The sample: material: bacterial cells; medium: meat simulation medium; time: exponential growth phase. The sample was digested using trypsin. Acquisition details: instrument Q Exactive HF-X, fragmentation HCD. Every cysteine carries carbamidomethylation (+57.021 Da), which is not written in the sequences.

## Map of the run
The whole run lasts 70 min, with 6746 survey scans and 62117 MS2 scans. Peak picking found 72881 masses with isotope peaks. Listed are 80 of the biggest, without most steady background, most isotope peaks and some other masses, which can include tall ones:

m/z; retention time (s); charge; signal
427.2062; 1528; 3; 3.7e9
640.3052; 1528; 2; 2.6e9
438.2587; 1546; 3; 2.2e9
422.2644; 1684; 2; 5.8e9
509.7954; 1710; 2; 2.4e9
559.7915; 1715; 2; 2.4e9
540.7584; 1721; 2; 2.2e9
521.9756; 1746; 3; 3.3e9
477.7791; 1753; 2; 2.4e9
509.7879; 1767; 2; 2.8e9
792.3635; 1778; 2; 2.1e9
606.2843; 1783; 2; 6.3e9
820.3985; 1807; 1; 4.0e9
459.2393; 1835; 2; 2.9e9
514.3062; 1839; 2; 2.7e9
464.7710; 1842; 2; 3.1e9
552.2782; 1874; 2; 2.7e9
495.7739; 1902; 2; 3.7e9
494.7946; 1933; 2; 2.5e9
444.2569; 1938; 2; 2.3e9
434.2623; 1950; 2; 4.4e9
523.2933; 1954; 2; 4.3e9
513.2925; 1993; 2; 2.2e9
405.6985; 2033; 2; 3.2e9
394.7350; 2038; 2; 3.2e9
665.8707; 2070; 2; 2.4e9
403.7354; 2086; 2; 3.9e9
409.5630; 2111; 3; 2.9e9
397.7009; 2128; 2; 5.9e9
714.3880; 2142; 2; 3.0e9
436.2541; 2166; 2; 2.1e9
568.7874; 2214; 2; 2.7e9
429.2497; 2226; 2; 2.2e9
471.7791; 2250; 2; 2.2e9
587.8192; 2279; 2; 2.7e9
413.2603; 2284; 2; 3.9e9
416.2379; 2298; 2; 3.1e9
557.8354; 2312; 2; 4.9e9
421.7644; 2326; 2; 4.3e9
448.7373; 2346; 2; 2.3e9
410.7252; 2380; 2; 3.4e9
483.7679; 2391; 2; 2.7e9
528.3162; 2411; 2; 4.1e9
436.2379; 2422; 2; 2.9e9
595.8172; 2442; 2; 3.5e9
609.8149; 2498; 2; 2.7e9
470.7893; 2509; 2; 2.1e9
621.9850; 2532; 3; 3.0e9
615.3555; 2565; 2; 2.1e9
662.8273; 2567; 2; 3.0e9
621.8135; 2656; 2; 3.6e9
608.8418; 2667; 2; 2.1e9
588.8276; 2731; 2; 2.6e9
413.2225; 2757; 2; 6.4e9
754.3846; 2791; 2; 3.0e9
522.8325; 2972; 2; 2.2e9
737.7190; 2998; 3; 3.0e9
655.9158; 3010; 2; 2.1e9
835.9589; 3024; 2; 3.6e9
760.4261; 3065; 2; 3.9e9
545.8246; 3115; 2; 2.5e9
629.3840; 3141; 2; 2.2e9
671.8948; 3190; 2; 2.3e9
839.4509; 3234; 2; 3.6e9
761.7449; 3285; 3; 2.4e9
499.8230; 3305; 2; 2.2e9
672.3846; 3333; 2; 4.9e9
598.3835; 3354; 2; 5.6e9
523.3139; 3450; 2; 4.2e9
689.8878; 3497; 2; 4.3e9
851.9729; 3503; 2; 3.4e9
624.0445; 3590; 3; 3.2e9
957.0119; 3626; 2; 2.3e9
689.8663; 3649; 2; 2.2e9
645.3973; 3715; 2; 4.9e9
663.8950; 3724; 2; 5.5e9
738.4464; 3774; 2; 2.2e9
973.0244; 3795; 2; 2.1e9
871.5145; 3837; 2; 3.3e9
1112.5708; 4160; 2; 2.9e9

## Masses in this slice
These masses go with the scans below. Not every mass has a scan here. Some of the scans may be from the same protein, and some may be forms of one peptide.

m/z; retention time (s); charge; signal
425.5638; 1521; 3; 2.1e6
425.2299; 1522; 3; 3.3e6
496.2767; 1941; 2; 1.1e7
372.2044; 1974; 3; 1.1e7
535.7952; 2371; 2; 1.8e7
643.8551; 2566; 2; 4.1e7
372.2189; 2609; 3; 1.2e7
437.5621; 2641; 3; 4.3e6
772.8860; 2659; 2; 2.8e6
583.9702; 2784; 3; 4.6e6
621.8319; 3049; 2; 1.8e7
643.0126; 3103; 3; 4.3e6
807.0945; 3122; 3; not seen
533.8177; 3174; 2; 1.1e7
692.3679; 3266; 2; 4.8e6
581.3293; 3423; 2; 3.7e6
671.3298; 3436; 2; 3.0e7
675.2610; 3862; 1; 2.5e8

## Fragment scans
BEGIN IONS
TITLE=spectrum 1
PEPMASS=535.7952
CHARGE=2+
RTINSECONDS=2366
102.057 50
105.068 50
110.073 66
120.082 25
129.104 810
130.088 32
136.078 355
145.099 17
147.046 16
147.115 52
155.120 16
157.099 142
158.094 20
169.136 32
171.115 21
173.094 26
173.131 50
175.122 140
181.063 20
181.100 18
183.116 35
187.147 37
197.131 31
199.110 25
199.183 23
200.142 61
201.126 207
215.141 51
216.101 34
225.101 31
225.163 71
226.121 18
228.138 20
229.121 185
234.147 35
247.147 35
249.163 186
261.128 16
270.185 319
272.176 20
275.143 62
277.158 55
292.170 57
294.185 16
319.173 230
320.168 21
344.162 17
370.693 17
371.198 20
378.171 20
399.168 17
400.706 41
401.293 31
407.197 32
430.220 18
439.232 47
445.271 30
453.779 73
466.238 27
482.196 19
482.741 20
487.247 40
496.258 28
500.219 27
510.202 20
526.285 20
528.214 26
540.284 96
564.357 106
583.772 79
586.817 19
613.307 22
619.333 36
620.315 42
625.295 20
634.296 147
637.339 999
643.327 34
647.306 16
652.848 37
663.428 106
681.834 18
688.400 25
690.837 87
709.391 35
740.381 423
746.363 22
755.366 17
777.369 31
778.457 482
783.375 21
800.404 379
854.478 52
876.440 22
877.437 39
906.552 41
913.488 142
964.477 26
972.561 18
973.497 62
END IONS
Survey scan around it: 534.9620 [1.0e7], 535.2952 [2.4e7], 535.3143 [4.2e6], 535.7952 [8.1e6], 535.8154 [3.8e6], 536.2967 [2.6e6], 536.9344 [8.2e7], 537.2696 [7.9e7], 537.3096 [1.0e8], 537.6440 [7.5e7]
ID: unknown

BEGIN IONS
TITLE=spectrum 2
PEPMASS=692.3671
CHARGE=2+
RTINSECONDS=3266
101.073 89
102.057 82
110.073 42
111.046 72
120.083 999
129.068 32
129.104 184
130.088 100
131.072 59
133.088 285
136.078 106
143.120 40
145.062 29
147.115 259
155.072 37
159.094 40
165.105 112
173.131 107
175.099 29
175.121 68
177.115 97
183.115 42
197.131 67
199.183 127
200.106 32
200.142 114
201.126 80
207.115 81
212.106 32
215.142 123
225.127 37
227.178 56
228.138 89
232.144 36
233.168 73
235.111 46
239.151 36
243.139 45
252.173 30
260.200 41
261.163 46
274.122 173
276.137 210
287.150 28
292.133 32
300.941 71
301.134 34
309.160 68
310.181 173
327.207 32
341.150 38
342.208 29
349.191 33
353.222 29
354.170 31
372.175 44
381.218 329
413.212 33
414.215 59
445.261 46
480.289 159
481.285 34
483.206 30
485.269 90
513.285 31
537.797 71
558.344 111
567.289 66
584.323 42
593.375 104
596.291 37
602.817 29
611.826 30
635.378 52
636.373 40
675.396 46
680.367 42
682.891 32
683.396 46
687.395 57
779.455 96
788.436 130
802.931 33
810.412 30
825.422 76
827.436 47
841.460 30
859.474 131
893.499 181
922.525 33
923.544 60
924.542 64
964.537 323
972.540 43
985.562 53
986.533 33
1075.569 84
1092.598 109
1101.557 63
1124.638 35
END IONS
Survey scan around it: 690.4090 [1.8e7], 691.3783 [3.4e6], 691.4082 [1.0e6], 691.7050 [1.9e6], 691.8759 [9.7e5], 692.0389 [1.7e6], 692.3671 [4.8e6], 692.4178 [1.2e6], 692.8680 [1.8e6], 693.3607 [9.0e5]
ID: GSFQANWLVAYK
Chance of being right: 99%
Protein: N-acetyltransferase domain-containing protein (CKN69_06525, A0A7Z8D013)
Fragment ions:
101.07	Q immonium
120.08	F immonium
129.10	y1-H2O
130.09	y1-NH3
136.08	Y immonium
145.06	b2
147.12	y1
159.09	W immonium
274.12	b3-H2O
292.13	b3
310.18	y2
381.22	y3
480.29	y4
513.29	internal NWLV
593.38	y5
611.83	y10-NH3^2
779.46	y6
893.50	y7
964.54	y8
1075.57	y9-NH3
1092.60	y9

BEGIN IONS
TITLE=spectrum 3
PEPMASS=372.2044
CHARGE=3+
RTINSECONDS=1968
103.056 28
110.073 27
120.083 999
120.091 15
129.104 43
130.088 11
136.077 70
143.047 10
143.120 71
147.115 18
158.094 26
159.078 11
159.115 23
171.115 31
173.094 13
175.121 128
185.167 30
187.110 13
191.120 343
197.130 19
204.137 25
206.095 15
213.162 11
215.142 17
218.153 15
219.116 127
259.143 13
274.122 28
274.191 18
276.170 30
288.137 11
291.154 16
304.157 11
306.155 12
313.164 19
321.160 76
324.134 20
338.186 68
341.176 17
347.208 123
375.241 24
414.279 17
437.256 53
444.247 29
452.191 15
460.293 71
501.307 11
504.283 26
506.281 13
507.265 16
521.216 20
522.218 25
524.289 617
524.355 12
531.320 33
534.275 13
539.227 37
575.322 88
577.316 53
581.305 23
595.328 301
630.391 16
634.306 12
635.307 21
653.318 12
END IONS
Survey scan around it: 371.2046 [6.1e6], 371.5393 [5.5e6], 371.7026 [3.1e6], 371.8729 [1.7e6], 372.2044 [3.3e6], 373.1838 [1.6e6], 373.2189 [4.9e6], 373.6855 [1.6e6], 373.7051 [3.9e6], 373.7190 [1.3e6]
ID: not identified

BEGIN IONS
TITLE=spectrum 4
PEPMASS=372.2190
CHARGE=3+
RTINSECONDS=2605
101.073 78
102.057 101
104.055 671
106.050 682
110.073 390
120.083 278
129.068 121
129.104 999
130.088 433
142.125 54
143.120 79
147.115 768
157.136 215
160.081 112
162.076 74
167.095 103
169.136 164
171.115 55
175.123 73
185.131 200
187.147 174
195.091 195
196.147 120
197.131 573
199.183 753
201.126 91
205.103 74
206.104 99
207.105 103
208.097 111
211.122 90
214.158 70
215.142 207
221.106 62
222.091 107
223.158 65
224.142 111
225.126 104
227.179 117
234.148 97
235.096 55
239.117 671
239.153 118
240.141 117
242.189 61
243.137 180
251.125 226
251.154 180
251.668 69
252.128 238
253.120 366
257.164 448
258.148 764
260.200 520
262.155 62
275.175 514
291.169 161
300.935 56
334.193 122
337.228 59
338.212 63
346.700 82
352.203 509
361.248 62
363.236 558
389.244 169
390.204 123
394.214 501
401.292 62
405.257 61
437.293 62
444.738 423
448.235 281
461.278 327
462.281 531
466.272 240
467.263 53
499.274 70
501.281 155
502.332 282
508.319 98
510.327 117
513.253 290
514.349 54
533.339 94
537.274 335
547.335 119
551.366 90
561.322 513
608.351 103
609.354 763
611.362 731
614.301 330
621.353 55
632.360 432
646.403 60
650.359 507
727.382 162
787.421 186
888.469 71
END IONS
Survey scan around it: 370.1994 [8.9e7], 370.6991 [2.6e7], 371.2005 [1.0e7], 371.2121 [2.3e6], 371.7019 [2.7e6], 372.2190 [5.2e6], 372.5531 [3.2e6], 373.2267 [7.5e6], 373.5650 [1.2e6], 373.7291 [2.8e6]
ID: LITHLFDQK
Chance of being right: 99%
Protein: N-acetyltransferase domain-containing protein (CKN69_06525, A0A7Z8D013)
Fragment ions:
101.07	Q immonium
110.07	H immonium
120.08	F immonium
129.10	y1-H2O
130.09	y1-NH3
147.12	y1
199.18	a2
224.14	b4-H2O^2
227.18	b2
257.16	y2-H2O
258.15	y2-NH3
275.18	y2
334.19	internal ITH-H2O
352.20	internal ITH
390.20	y3
394.21	y6^2
444.74	y7^2
499.27	internal THLF
501.28	y8^2
513.25	internal HLFD
537.27	y4
650.36	y5
787.42	y6
888.47	y7

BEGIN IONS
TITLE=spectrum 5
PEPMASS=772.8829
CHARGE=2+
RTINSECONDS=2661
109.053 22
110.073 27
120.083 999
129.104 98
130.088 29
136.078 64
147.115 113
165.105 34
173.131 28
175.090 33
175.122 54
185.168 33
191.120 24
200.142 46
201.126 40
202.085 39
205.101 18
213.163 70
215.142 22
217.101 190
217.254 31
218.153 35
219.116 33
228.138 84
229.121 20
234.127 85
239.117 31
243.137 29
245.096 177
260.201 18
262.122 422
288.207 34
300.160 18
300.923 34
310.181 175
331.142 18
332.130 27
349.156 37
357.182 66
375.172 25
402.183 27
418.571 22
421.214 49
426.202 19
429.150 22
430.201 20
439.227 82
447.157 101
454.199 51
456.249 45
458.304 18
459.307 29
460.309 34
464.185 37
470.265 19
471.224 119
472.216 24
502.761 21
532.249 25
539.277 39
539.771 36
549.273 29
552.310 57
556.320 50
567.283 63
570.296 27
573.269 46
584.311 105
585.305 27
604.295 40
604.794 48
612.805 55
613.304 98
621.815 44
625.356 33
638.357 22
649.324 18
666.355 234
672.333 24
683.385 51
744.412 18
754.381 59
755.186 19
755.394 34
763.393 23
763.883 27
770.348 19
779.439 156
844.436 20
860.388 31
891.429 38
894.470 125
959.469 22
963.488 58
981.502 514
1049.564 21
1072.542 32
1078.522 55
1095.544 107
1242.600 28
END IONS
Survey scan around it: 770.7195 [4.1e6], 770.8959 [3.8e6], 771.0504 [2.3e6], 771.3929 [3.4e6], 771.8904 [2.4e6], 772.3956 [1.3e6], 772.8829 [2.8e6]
ID: unidentified

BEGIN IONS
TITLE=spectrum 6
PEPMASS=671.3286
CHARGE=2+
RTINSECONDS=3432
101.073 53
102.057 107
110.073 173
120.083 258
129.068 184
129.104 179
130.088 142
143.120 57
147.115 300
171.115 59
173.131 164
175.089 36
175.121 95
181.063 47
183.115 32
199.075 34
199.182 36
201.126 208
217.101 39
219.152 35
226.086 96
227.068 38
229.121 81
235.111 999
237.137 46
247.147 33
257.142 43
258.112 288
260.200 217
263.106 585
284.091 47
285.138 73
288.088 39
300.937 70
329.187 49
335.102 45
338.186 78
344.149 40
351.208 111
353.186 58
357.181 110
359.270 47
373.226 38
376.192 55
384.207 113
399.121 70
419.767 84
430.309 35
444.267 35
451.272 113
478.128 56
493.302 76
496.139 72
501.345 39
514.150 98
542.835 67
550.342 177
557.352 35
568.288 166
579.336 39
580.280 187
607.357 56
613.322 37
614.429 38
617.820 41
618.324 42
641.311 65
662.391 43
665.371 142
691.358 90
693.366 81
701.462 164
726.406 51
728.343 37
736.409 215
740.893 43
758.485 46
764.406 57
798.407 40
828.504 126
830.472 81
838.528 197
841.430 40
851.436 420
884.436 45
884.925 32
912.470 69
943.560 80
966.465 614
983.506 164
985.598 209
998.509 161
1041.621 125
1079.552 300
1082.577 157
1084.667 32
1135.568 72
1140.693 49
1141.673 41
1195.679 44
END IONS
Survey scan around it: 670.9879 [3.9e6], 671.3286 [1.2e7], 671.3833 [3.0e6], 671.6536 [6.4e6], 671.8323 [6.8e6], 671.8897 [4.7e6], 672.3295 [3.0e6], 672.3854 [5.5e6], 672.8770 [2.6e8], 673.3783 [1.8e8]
ID: DFLDDADVLYR
Chance of being right: 99%
Protein: Dihydrofolate reductase (CKN69_10295, A0A2R8A0C8)
Fragment ions:
120.08	F immonium
175.12	y1
235.11	a2
263.11	b2
338.19	y2
344.15	internal LDD
376.19	b3
451.27	y3
550.34	y4
665.37	y5
736.41	y6
851.44	y7
966.47	y8
1079.55	y9

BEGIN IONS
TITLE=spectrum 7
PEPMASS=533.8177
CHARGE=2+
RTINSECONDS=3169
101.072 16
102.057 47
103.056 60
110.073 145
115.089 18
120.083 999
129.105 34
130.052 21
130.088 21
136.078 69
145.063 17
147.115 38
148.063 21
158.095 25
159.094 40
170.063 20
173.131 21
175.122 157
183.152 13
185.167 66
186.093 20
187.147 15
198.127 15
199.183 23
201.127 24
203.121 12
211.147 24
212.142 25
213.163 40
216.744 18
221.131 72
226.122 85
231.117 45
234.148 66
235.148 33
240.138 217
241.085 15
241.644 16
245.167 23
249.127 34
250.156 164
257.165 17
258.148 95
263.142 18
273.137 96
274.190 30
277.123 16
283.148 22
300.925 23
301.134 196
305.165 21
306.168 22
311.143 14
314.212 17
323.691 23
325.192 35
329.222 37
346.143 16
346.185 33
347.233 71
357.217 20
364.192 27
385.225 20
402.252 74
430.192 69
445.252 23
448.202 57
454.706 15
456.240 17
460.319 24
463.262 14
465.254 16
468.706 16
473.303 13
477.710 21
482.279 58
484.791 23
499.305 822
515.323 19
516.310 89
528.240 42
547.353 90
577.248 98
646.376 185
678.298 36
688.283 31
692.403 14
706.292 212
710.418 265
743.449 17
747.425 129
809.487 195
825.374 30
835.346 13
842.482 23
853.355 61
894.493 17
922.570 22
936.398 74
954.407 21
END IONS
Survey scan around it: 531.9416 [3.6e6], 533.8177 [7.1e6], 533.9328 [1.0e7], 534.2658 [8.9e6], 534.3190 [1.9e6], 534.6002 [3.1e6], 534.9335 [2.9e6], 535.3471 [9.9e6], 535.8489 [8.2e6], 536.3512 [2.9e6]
ID: GSIVYSILSK
Chance of being right: 99%
Protein: N-acetyltransferase domain-containing protein (CKN69_06525, A0A7Z8D013)
Fragment ions:
129.11	y1-H2O
130.09	y1-NH3
136.08	Y immonium
145.06	b2
147.12	y1
234.15	y2
240.14	b3-H2O
258.15	b3
329.22	y3-H2O
347.23	y3
357.22	b4
460.32	y4
547.35	y5
692.40	y6-H2O
710.42	y6
809.49	y7
922.57	y8
Likely interfering peptide: HYFEEFTFPQVR/3 at m/z 533.93, with y1 175.12, y2 274.19, b2 301.13, y3 402.25, b3 448.20, y4 499.31, b4 577.25, y5 646.38, b5 706.29, y6 747.43, y7 894.49, b7 954.41

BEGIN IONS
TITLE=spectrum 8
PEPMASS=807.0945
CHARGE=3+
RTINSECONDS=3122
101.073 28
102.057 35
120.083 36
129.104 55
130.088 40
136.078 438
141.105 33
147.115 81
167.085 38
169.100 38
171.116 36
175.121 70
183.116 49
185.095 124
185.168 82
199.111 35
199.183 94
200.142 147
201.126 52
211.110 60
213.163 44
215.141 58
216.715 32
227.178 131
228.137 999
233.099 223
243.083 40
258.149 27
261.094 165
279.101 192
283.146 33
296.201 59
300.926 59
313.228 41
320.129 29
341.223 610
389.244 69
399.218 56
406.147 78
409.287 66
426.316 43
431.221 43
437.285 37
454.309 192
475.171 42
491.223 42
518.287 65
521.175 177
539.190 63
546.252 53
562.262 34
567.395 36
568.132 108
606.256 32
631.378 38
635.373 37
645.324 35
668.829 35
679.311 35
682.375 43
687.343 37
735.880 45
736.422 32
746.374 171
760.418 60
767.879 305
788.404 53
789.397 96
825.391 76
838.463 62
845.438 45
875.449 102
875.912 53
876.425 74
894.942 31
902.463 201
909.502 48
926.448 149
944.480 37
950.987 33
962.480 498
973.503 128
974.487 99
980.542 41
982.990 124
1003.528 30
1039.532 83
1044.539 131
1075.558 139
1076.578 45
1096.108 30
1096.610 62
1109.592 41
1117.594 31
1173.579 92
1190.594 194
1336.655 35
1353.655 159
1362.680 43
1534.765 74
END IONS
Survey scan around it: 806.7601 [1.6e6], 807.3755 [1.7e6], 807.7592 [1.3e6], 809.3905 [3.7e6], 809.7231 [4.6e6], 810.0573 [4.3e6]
ID: INIILTTDPTYEAAGVTVM[Oxidation]HSR isolated at M+1
Chance of being right: 99%
Protein: Dihydrofolate reductase (CKN69_10295, A0A2R8A0C8)
Fragment ions:
102.06	E immonium
136.08	Y immonium
171.12	internal PT-CO
175.12	y1
183.12	internal VT-H2O
199.11	internal PT
199.18	internal II-CO
200.14	a2
201.13	internal VT
211.11	b2-NH3
215.14	internal LT
227.18	internal II
228.14	b2
258.15	internal GVT
313.23	a3
341.22	b3
399.22	y3
426.32	a4
431.22	internal LTTD
437.29	b4-NH3
454.31	b4
491.22	internal PTYE
546.25	y4
562.26	internal PTYEA
567.40	b5
645.32	y5
668.83	y12^2
682.38	y6-CH4SO
735.88	y14-CH4SO^2
746.37	y6
767.88	y14^2
825.39	y15^2
838.46	y8-CH4SO
845.44	y7
875.91	y16^2
902.46	y8
909.50	y9-CH4SO
926.45	y17^2
950.99	y18-CH4SO^2
973.50	y9
974.49	y18-NH3^2
980.54	y10-CH4SO
982.99	y18^2
1039.53	y19^2
1044.54	y10
1109.59	y11-CH4SO
1173.58	y11
1336.66	y12
1534.77	y14

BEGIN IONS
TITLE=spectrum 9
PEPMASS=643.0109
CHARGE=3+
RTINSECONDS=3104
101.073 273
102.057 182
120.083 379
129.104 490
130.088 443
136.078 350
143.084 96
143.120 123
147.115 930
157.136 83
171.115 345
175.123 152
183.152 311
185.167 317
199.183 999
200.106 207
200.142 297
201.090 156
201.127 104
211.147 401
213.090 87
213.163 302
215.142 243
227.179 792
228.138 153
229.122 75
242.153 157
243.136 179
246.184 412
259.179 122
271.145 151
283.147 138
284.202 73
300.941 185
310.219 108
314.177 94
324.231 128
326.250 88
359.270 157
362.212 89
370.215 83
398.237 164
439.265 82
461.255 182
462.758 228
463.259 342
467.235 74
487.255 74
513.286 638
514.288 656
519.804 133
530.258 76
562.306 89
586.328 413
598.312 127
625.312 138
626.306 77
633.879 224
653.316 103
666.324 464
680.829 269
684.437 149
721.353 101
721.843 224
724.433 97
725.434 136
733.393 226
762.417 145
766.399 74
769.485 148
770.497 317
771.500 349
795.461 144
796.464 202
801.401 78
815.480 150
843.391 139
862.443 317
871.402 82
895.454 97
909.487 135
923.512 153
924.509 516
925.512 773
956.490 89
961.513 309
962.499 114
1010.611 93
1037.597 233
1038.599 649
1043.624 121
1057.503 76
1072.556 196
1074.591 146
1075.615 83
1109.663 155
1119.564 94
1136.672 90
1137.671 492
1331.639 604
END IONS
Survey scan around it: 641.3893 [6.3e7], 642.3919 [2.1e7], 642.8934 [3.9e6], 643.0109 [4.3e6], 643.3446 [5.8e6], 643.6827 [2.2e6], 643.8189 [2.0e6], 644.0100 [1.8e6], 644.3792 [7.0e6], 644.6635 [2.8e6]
ID: ILVAAQPDYLNMHWQK
Chance of being right: 99%
Protein: HAD family hydrolase (CKN69_08645, A0A7Z8CY30)
Fragment ions:
101.07	Q immonium
129.10	y1-H2O
130.09	y1-NH3
136.08	Y immonium
147.12	y1
199.18	a2
227.18	b2
242.15	internal VAA
271.15	internal AAQ
284.20	internal LVA
326.25	b3
370.22	internal VAAQ
461.26	y3
598.31	y4
666.32	y10^2
721.35	y11-H2O^2
721.84	y11-NH3^2
801.40	y13^2
956.49	y7
1119.56	y8
1331.64	y10
Likely interfering peptide: IVYFSLTGQTR/2 at m/z 642.86, with b2 213.16, y5 562.31, y7 762.42, y8 909.49, y9 1072.56

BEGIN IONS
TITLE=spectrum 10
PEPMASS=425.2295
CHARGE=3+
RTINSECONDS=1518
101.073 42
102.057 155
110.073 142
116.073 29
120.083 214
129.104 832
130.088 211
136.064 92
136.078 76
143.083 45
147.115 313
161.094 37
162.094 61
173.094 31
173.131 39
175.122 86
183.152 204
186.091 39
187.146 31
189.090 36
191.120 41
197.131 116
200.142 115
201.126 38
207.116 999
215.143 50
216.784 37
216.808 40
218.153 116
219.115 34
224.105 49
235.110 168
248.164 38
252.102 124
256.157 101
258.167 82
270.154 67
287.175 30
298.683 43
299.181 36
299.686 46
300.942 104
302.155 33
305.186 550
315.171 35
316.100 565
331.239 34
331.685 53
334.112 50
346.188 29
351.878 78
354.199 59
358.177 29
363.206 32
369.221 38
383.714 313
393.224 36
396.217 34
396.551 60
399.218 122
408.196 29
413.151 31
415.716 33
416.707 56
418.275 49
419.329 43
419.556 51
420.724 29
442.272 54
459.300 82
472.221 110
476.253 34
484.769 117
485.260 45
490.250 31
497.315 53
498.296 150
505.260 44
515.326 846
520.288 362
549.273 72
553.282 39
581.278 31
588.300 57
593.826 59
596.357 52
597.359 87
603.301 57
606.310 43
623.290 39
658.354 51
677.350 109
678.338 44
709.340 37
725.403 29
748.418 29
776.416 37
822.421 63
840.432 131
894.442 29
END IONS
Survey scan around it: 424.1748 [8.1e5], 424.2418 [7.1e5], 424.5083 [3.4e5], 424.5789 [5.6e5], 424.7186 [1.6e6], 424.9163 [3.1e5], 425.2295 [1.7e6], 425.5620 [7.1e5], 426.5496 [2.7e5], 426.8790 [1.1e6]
ID: SFAKDEHQLAK
Chance of being right: 99%
Protein: N-acetyltransferase domain-containing protein (CKN69_06525, A0A7Z8D013)
Fragment ions:
101.07	Q immonium
102.06	E immonium
110.07	H immonium
120.08	F immonium
129.10	y1-H2O
130.09	y1-NH3
147.12	y1
200.14	y2-H2O
201.13	y2-NH3
207.12	a2
218.15	y2
235.11	b2
298.68	y5^2
315.17	internal AKD
331.24	y3
354.20	y6-H2O^2
363.21	y6^2
396.22	y10^3
408.20	b7^2
419.56	precursor-NH3^3
420.72	y7^2
442.27	y4-NH3
459.30	y4
472.22	b8^2
476.25	y8-NH3^2
484.77	y8^2
520.29	y9^2
549.27	b5
593.83	y10^2
596.36	y5
725.40	y6
822.42	y7-H2O
840.43	y7
Likely interfering peptide: EGM[Oxidation]PIGTK/2 at m/z 424.72, with y2 248.16, y3 305.19, b3 334.11, y4 418.28, y5 515.33

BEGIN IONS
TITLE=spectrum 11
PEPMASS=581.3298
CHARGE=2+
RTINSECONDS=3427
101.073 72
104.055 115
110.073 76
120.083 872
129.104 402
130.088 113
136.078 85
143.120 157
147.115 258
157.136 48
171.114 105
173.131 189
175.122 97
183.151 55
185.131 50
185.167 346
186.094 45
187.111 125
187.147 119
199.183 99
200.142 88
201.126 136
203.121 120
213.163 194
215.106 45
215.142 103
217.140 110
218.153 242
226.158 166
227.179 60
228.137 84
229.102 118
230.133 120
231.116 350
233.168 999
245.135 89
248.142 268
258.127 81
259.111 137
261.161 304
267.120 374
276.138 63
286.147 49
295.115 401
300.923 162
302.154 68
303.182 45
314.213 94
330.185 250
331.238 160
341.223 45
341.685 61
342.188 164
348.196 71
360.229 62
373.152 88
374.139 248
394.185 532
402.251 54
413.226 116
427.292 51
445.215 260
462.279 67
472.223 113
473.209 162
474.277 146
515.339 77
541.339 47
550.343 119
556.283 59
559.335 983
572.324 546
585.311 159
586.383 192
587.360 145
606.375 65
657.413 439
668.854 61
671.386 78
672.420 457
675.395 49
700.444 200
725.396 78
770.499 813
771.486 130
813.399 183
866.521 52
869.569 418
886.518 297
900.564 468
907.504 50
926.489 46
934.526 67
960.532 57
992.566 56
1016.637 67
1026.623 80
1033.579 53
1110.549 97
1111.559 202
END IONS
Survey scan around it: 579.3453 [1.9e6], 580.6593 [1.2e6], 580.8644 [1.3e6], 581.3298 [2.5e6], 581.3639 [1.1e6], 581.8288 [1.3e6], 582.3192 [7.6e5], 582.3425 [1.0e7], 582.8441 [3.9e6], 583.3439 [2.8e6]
ID: QFDVLPMIAK
Chance of being right: 99%
Protein: HAD family hydrolase (CKN69_08645, A0A7Z8CY30)
Fragment ions:
101.07	a1
104.06	M immonium
120.08	F immonium
129.10	y1-H2O
130.09	y1-NH3
147.12	y1
200.14	y2-H2O
201.13	y2-NH3
218.15	y2
248.14	a2
258.13	b2-H2O
259.11	b2-NH3
276.14	b2
314.21	y3-NH3
331.24	y3
342.19	internal LPM
373.15	b3-H2O
374.14	b3-NH3
413.23	internal PMIA
462.28	y4
472.22	b4-H2O
473.21	b4-NH3
559.34	y5
572.32	precursor-H2O^2
585.31	b5-H2O
672.42	y6
771.49	y7
813.40	b7-H2O
886.52	y8
926.49	b8-H2O
1033.58	y9
Likely interfering peptide: AVGFLVGQIMK/2 at m/z 581.84, with b2 171.11, b3 228.14, b6 587.36, y6 675.40, y9 992.57

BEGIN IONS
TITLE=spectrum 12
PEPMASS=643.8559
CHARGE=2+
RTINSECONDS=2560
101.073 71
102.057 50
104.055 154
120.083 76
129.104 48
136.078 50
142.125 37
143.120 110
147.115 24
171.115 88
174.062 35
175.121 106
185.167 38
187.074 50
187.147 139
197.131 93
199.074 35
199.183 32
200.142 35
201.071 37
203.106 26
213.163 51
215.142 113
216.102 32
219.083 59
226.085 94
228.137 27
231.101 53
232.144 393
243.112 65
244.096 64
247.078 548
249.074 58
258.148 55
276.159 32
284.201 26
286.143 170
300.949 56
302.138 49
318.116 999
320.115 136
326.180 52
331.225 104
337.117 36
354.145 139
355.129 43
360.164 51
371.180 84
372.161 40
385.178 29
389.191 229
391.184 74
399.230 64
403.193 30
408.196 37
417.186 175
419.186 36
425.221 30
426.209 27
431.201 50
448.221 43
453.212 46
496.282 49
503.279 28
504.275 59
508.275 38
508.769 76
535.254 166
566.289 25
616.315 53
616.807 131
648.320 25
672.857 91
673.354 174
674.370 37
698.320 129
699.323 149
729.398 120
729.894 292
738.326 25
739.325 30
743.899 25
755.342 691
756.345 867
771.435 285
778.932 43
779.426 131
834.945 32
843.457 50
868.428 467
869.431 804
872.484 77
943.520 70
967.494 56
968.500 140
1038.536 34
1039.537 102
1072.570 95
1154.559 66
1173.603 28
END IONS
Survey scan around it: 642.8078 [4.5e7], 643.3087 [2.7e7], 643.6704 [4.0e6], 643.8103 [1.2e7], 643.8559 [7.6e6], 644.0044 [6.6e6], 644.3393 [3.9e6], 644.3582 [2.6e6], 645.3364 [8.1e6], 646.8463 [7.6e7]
ID: ITEATPGILDEK
Chance of being right: 90%
Protein: Dihydrofolate reductase (CKN69_10295, A0A2R8A0C8)
Fragment ions:
102.06	E immonium
129.10	y1-H2O
147.12	y1
187.15	a2
197.13	b2-H2O
215.14	b2
258.15	y2-H2O
276.16	y2
326.18	b3-H2O
391.18	y3
504.28	y4
771.44	y7
872.48	y8
943.52	y9
1072.57	y10
1173.60	y11
Likely interfering peptide: MDAVLGYSTDGR/2 at m/z 642.81, with y1 175.12, y2 232.14, b2 247.08, b3 318.12, b4 417.19, y4 448.22, y5 535.25, y6 698.32, y7 755.34, y8 868.43, y9 967.49, y10 1038.54

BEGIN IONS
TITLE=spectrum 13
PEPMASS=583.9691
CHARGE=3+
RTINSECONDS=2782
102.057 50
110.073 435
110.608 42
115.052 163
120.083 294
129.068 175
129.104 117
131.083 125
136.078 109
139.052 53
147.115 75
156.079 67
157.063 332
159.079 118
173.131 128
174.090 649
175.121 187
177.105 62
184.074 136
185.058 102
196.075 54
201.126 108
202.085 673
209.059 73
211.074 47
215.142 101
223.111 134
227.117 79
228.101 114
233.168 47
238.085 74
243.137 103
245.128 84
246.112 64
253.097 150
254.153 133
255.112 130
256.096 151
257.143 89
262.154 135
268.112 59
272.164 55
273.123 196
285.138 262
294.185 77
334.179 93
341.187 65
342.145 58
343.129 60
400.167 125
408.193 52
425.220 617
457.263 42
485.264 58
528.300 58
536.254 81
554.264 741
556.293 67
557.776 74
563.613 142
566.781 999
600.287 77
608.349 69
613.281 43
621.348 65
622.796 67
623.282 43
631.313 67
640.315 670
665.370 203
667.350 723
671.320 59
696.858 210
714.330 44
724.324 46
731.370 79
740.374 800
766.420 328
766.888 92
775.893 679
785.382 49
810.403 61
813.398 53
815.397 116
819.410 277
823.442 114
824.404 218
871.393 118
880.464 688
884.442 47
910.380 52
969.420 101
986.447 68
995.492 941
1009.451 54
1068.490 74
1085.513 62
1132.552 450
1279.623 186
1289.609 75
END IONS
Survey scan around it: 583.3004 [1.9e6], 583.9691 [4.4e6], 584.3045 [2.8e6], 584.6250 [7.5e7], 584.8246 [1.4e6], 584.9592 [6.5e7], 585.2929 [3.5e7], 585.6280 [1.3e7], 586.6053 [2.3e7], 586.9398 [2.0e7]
ID: SYEKDTFITGGTGVFK
Chance of being right: 90%
Protein: Dihydrofolate reductase (CKN69_10295, A0A2R8A0C8)
Fragment ions:
102.06	E immonium
120.08	F immonium
129.10	y1-H2O
136.08	Y immonium
147.12	y1
223.11	a2
246.11	b4-NH3^2
294.19	y2
600.29	b11^2
608.35	y6
665.37	y7
724.32	b6
766.42	y8
871.39	b7

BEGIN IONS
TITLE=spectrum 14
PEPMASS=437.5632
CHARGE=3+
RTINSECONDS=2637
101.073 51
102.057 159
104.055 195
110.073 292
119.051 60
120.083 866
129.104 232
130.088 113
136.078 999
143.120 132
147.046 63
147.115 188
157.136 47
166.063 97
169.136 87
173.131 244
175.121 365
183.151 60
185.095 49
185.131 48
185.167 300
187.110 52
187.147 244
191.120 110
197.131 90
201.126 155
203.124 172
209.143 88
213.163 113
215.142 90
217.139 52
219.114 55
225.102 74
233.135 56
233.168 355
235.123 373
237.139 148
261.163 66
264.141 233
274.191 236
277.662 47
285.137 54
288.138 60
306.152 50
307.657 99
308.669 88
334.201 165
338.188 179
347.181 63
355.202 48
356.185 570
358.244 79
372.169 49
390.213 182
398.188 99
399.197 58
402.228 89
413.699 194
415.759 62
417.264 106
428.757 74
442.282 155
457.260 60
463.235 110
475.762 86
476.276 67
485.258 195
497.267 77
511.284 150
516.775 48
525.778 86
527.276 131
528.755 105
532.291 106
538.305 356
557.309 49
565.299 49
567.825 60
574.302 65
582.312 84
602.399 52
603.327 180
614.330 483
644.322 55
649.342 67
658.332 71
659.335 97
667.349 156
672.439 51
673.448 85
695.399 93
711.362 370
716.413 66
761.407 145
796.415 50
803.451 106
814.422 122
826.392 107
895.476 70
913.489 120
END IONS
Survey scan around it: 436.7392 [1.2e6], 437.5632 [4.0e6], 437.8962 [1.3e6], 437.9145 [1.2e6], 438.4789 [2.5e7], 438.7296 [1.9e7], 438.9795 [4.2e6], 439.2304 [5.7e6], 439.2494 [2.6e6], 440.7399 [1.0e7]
ID: YPHVFETYVR
Chance of being right: 99%
Protein: Dihydrofolate reductase (CKN69_10295, A0A2R8A0C8)
Fragment ions:
102.06	E immonium
110.07	H immonium
120.08	F immonium
136.08	Y immonium
175.12	y1
274.19	y2
398.19	b3
399.20	y6-NH3^2
516.78	y8-H2O^2
525.78	y8^2
538.31	y4
565.30	y9-H2O^2
574.30	y9^2
644.32	b5
649.34	y5-H2O
667.35	y5
796.42	y6-H2O
814.42	y6
895.48	y7-H2O
913.49	y7
Likely interfering peptide: LSHFPIMVDPSHGTGR/4 at m/z 438.48, with b2 201.13, b3 338.19, y4 390.21, b4 485.26, y5 527.28, b5 582.31, b6 695.40, y7 711.36, y8 826.39

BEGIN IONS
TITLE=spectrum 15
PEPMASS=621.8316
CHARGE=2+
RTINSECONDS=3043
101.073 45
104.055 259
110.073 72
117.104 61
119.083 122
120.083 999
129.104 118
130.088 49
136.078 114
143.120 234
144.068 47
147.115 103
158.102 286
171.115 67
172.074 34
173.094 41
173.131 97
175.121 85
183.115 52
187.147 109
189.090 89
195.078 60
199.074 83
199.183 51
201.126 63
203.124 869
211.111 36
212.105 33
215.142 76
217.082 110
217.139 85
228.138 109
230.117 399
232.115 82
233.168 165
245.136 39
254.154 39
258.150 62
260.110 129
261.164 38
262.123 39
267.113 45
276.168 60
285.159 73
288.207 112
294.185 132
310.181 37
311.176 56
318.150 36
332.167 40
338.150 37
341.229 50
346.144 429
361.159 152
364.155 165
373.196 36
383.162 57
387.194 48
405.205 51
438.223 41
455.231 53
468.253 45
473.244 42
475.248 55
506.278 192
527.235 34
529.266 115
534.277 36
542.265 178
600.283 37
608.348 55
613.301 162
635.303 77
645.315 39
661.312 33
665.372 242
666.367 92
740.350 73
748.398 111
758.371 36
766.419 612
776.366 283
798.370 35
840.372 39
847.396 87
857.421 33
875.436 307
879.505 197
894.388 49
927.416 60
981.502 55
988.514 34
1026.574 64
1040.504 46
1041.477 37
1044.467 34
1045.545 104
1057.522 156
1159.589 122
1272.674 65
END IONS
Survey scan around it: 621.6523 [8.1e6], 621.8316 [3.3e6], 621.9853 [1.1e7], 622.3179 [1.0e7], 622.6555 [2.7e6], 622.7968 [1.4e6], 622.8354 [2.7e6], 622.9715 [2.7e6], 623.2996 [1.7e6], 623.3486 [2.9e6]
Against scan 13, this peptide measures about 507.24 Da lighter. Shared peaks include that scan's y1, y2, y6, y7 and y8. Shifted by that mass: scan 13's b6 to 217.08 (b2 here), b7 to 364.16 (b3 here).
ID: DTFITGGTGVFK
Chance of being right: 99%
Protein: Dihydrofolate reductase (CKN69_10295, A0A2R8A0C8)
Fragment ions:
120.08	F immonium
129.10	y1-H2O
130.09	y1-NH3
147.12	y1
189.09	a2
199.07	b2-H2O
217.08	b2
258.15	internal TGV
294.19	y2
346.14	b3-H2O
364.16	b3
608.35	y6
665.37	y7
766.42	y8
879.51	y9
1026.57	y10
Likely interfering peptide: MVTQMLNGIVYAHEEK/3 at m/z 621.65, with b3 332.17, y3 405.21, y4 542.27, y5 613.30, y6 776.37, y7 875.44, b9 988.51, y9 1045.55, y10 1159.59, y11 1272.67

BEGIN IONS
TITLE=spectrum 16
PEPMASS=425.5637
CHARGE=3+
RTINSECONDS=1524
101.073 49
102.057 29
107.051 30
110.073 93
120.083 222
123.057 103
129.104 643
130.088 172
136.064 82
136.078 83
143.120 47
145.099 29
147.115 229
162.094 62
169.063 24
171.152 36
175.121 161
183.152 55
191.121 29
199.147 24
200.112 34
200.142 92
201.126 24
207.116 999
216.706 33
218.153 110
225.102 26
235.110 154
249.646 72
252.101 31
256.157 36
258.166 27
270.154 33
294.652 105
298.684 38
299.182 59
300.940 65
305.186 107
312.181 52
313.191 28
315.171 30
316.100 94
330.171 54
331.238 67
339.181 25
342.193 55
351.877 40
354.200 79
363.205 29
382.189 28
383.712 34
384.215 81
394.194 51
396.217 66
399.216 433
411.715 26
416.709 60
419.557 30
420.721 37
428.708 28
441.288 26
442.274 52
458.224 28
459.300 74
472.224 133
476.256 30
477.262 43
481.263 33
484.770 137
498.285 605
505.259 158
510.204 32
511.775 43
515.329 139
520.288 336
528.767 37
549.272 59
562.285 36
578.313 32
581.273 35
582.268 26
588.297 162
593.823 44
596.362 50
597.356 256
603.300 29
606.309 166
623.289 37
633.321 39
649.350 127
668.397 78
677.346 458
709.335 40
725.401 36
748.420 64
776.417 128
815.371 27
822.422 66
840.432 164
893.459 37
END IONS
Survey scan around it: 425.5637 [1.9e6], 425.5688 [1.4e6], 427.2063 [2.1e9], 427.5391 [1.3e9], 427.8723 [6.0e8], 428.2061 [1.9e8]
ID: SFAKDEHQLAK isolated at M+1
Chance of being right: 99%
Protein: N-acetyltransferase domain-containing protein (CKN69_06525, A0A7Z8D013)
Fragment ions:
101.07	Q immonium
102.06	E immonium
110.07	H immonium
120.08	F immonium
129.10	y1-H2O
130.09	y1-NH3
147.12	y1
200.14	y2-H2O
201.13	y2-NH3
207.12	a2
218.15	y2
235.11	b2
298.68	y5^2
299.18	y5^2 M+1
313.19	internal QLA
315.17	internal AKD
331.24	y3
354.20	y6-H2O^2
363.21	y6^2
396.22	y10^3
411.72	y7-H2O^2
419.56	precursor-NH3^3
420.72	y7^2
441.29	y4-H2O
442.27	y4-NH3
459.30	y4
472.22	b8^2
476.26	y8-NH3^2
484.77	y8^2
510.20	internal DEHQ
511.78	y9-NH3^2
520.29	y9^2
528.77	b9^2
549.27	b5
593.82	y10^2
596.36	y5
725.40	y6
822.42	y7-H2O
840.43	y7

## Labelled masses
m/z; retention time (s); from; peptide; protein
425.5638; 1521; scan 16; SFAKDEHQLAK isolated at M+1; N-acetyltransferase domain-containing protein (A0A7Z8D013)
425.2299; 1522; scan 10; SFAKDEHQLAK; N-acetyltransferase domain-containing protein (A0A7Z8D013)
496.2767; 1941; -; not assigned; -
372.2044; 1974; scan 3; not assigned; -
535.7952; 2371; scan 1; not assigned; -
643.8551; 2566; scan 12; ITEATPGILDEK; Dihydrofolate reductase (A0A2R8A0C8)
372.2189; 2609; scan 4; LITHLFDQK; N-acetyltransferase domain-containing protein (A0A7Z8D013)
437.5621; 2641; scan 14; YPHVFETYVR; Dihydrofolate reductase (A0A2R8A0C8)
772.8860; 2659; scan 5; not assigned; -
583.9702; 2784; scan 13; SYEKDTFITGGTGVFK; Dihydrofolate reductase (A0A2R8A0C8)
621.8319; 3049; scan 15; DTFITGGTGVFK; Dihydrofolate reductase (A0A2R8A0C8)
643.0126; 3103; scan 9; ILVAAQPDYLNMHWQK; HAD family hydrolase (A0A7Z8CY30)
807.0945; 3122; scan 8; INIILTTDPTYEAAGVTVM[Oxidation]HSR isolated at M+1; Dihydrofolate reductase (A0A2R8A0C8)
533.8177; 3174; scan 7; GSIVYSILSK; N-acetyltransferase domain-containing protein (A0A7Z8D013)
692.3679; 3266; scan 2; GSFQANWLVAYK; N-acetyltransferase domain-containing protein (A0A7Z8D013)
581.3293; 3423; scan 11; QFDVLPMIAK; HAD family hydrolase (A0A7Z8CY30)
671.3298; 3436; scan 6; DFLDDADVLYR; Dihydrofolate reductase (A0A2R8A0C8)
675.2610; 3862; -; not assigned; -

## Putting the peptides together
- Scans 2, 4, 7, 10 and 16: 4 peptides of N-acetyltransferase domain-containing protein (CKN69_06525, A0A7Z8D013). These scans cover residues 33-43, 47-58, 92-101 and 134-142 of its 194 residues.
- Scans 6, 8, 12, 13, 14 and 15: 6 peptides of Dihydrofolate reductase (CKN69_10295, A0A2R8A0C8). These scans cover residues 59-80, 89-115, 138-149 and 152-161 of its 162 residues.
- Scans 9 and 11: 2 peptides of HAD family hydrolase (CKN69_08645, A0A7Z8CY30). These scans cover residues 102-111 and 165-180 of its 279 residues.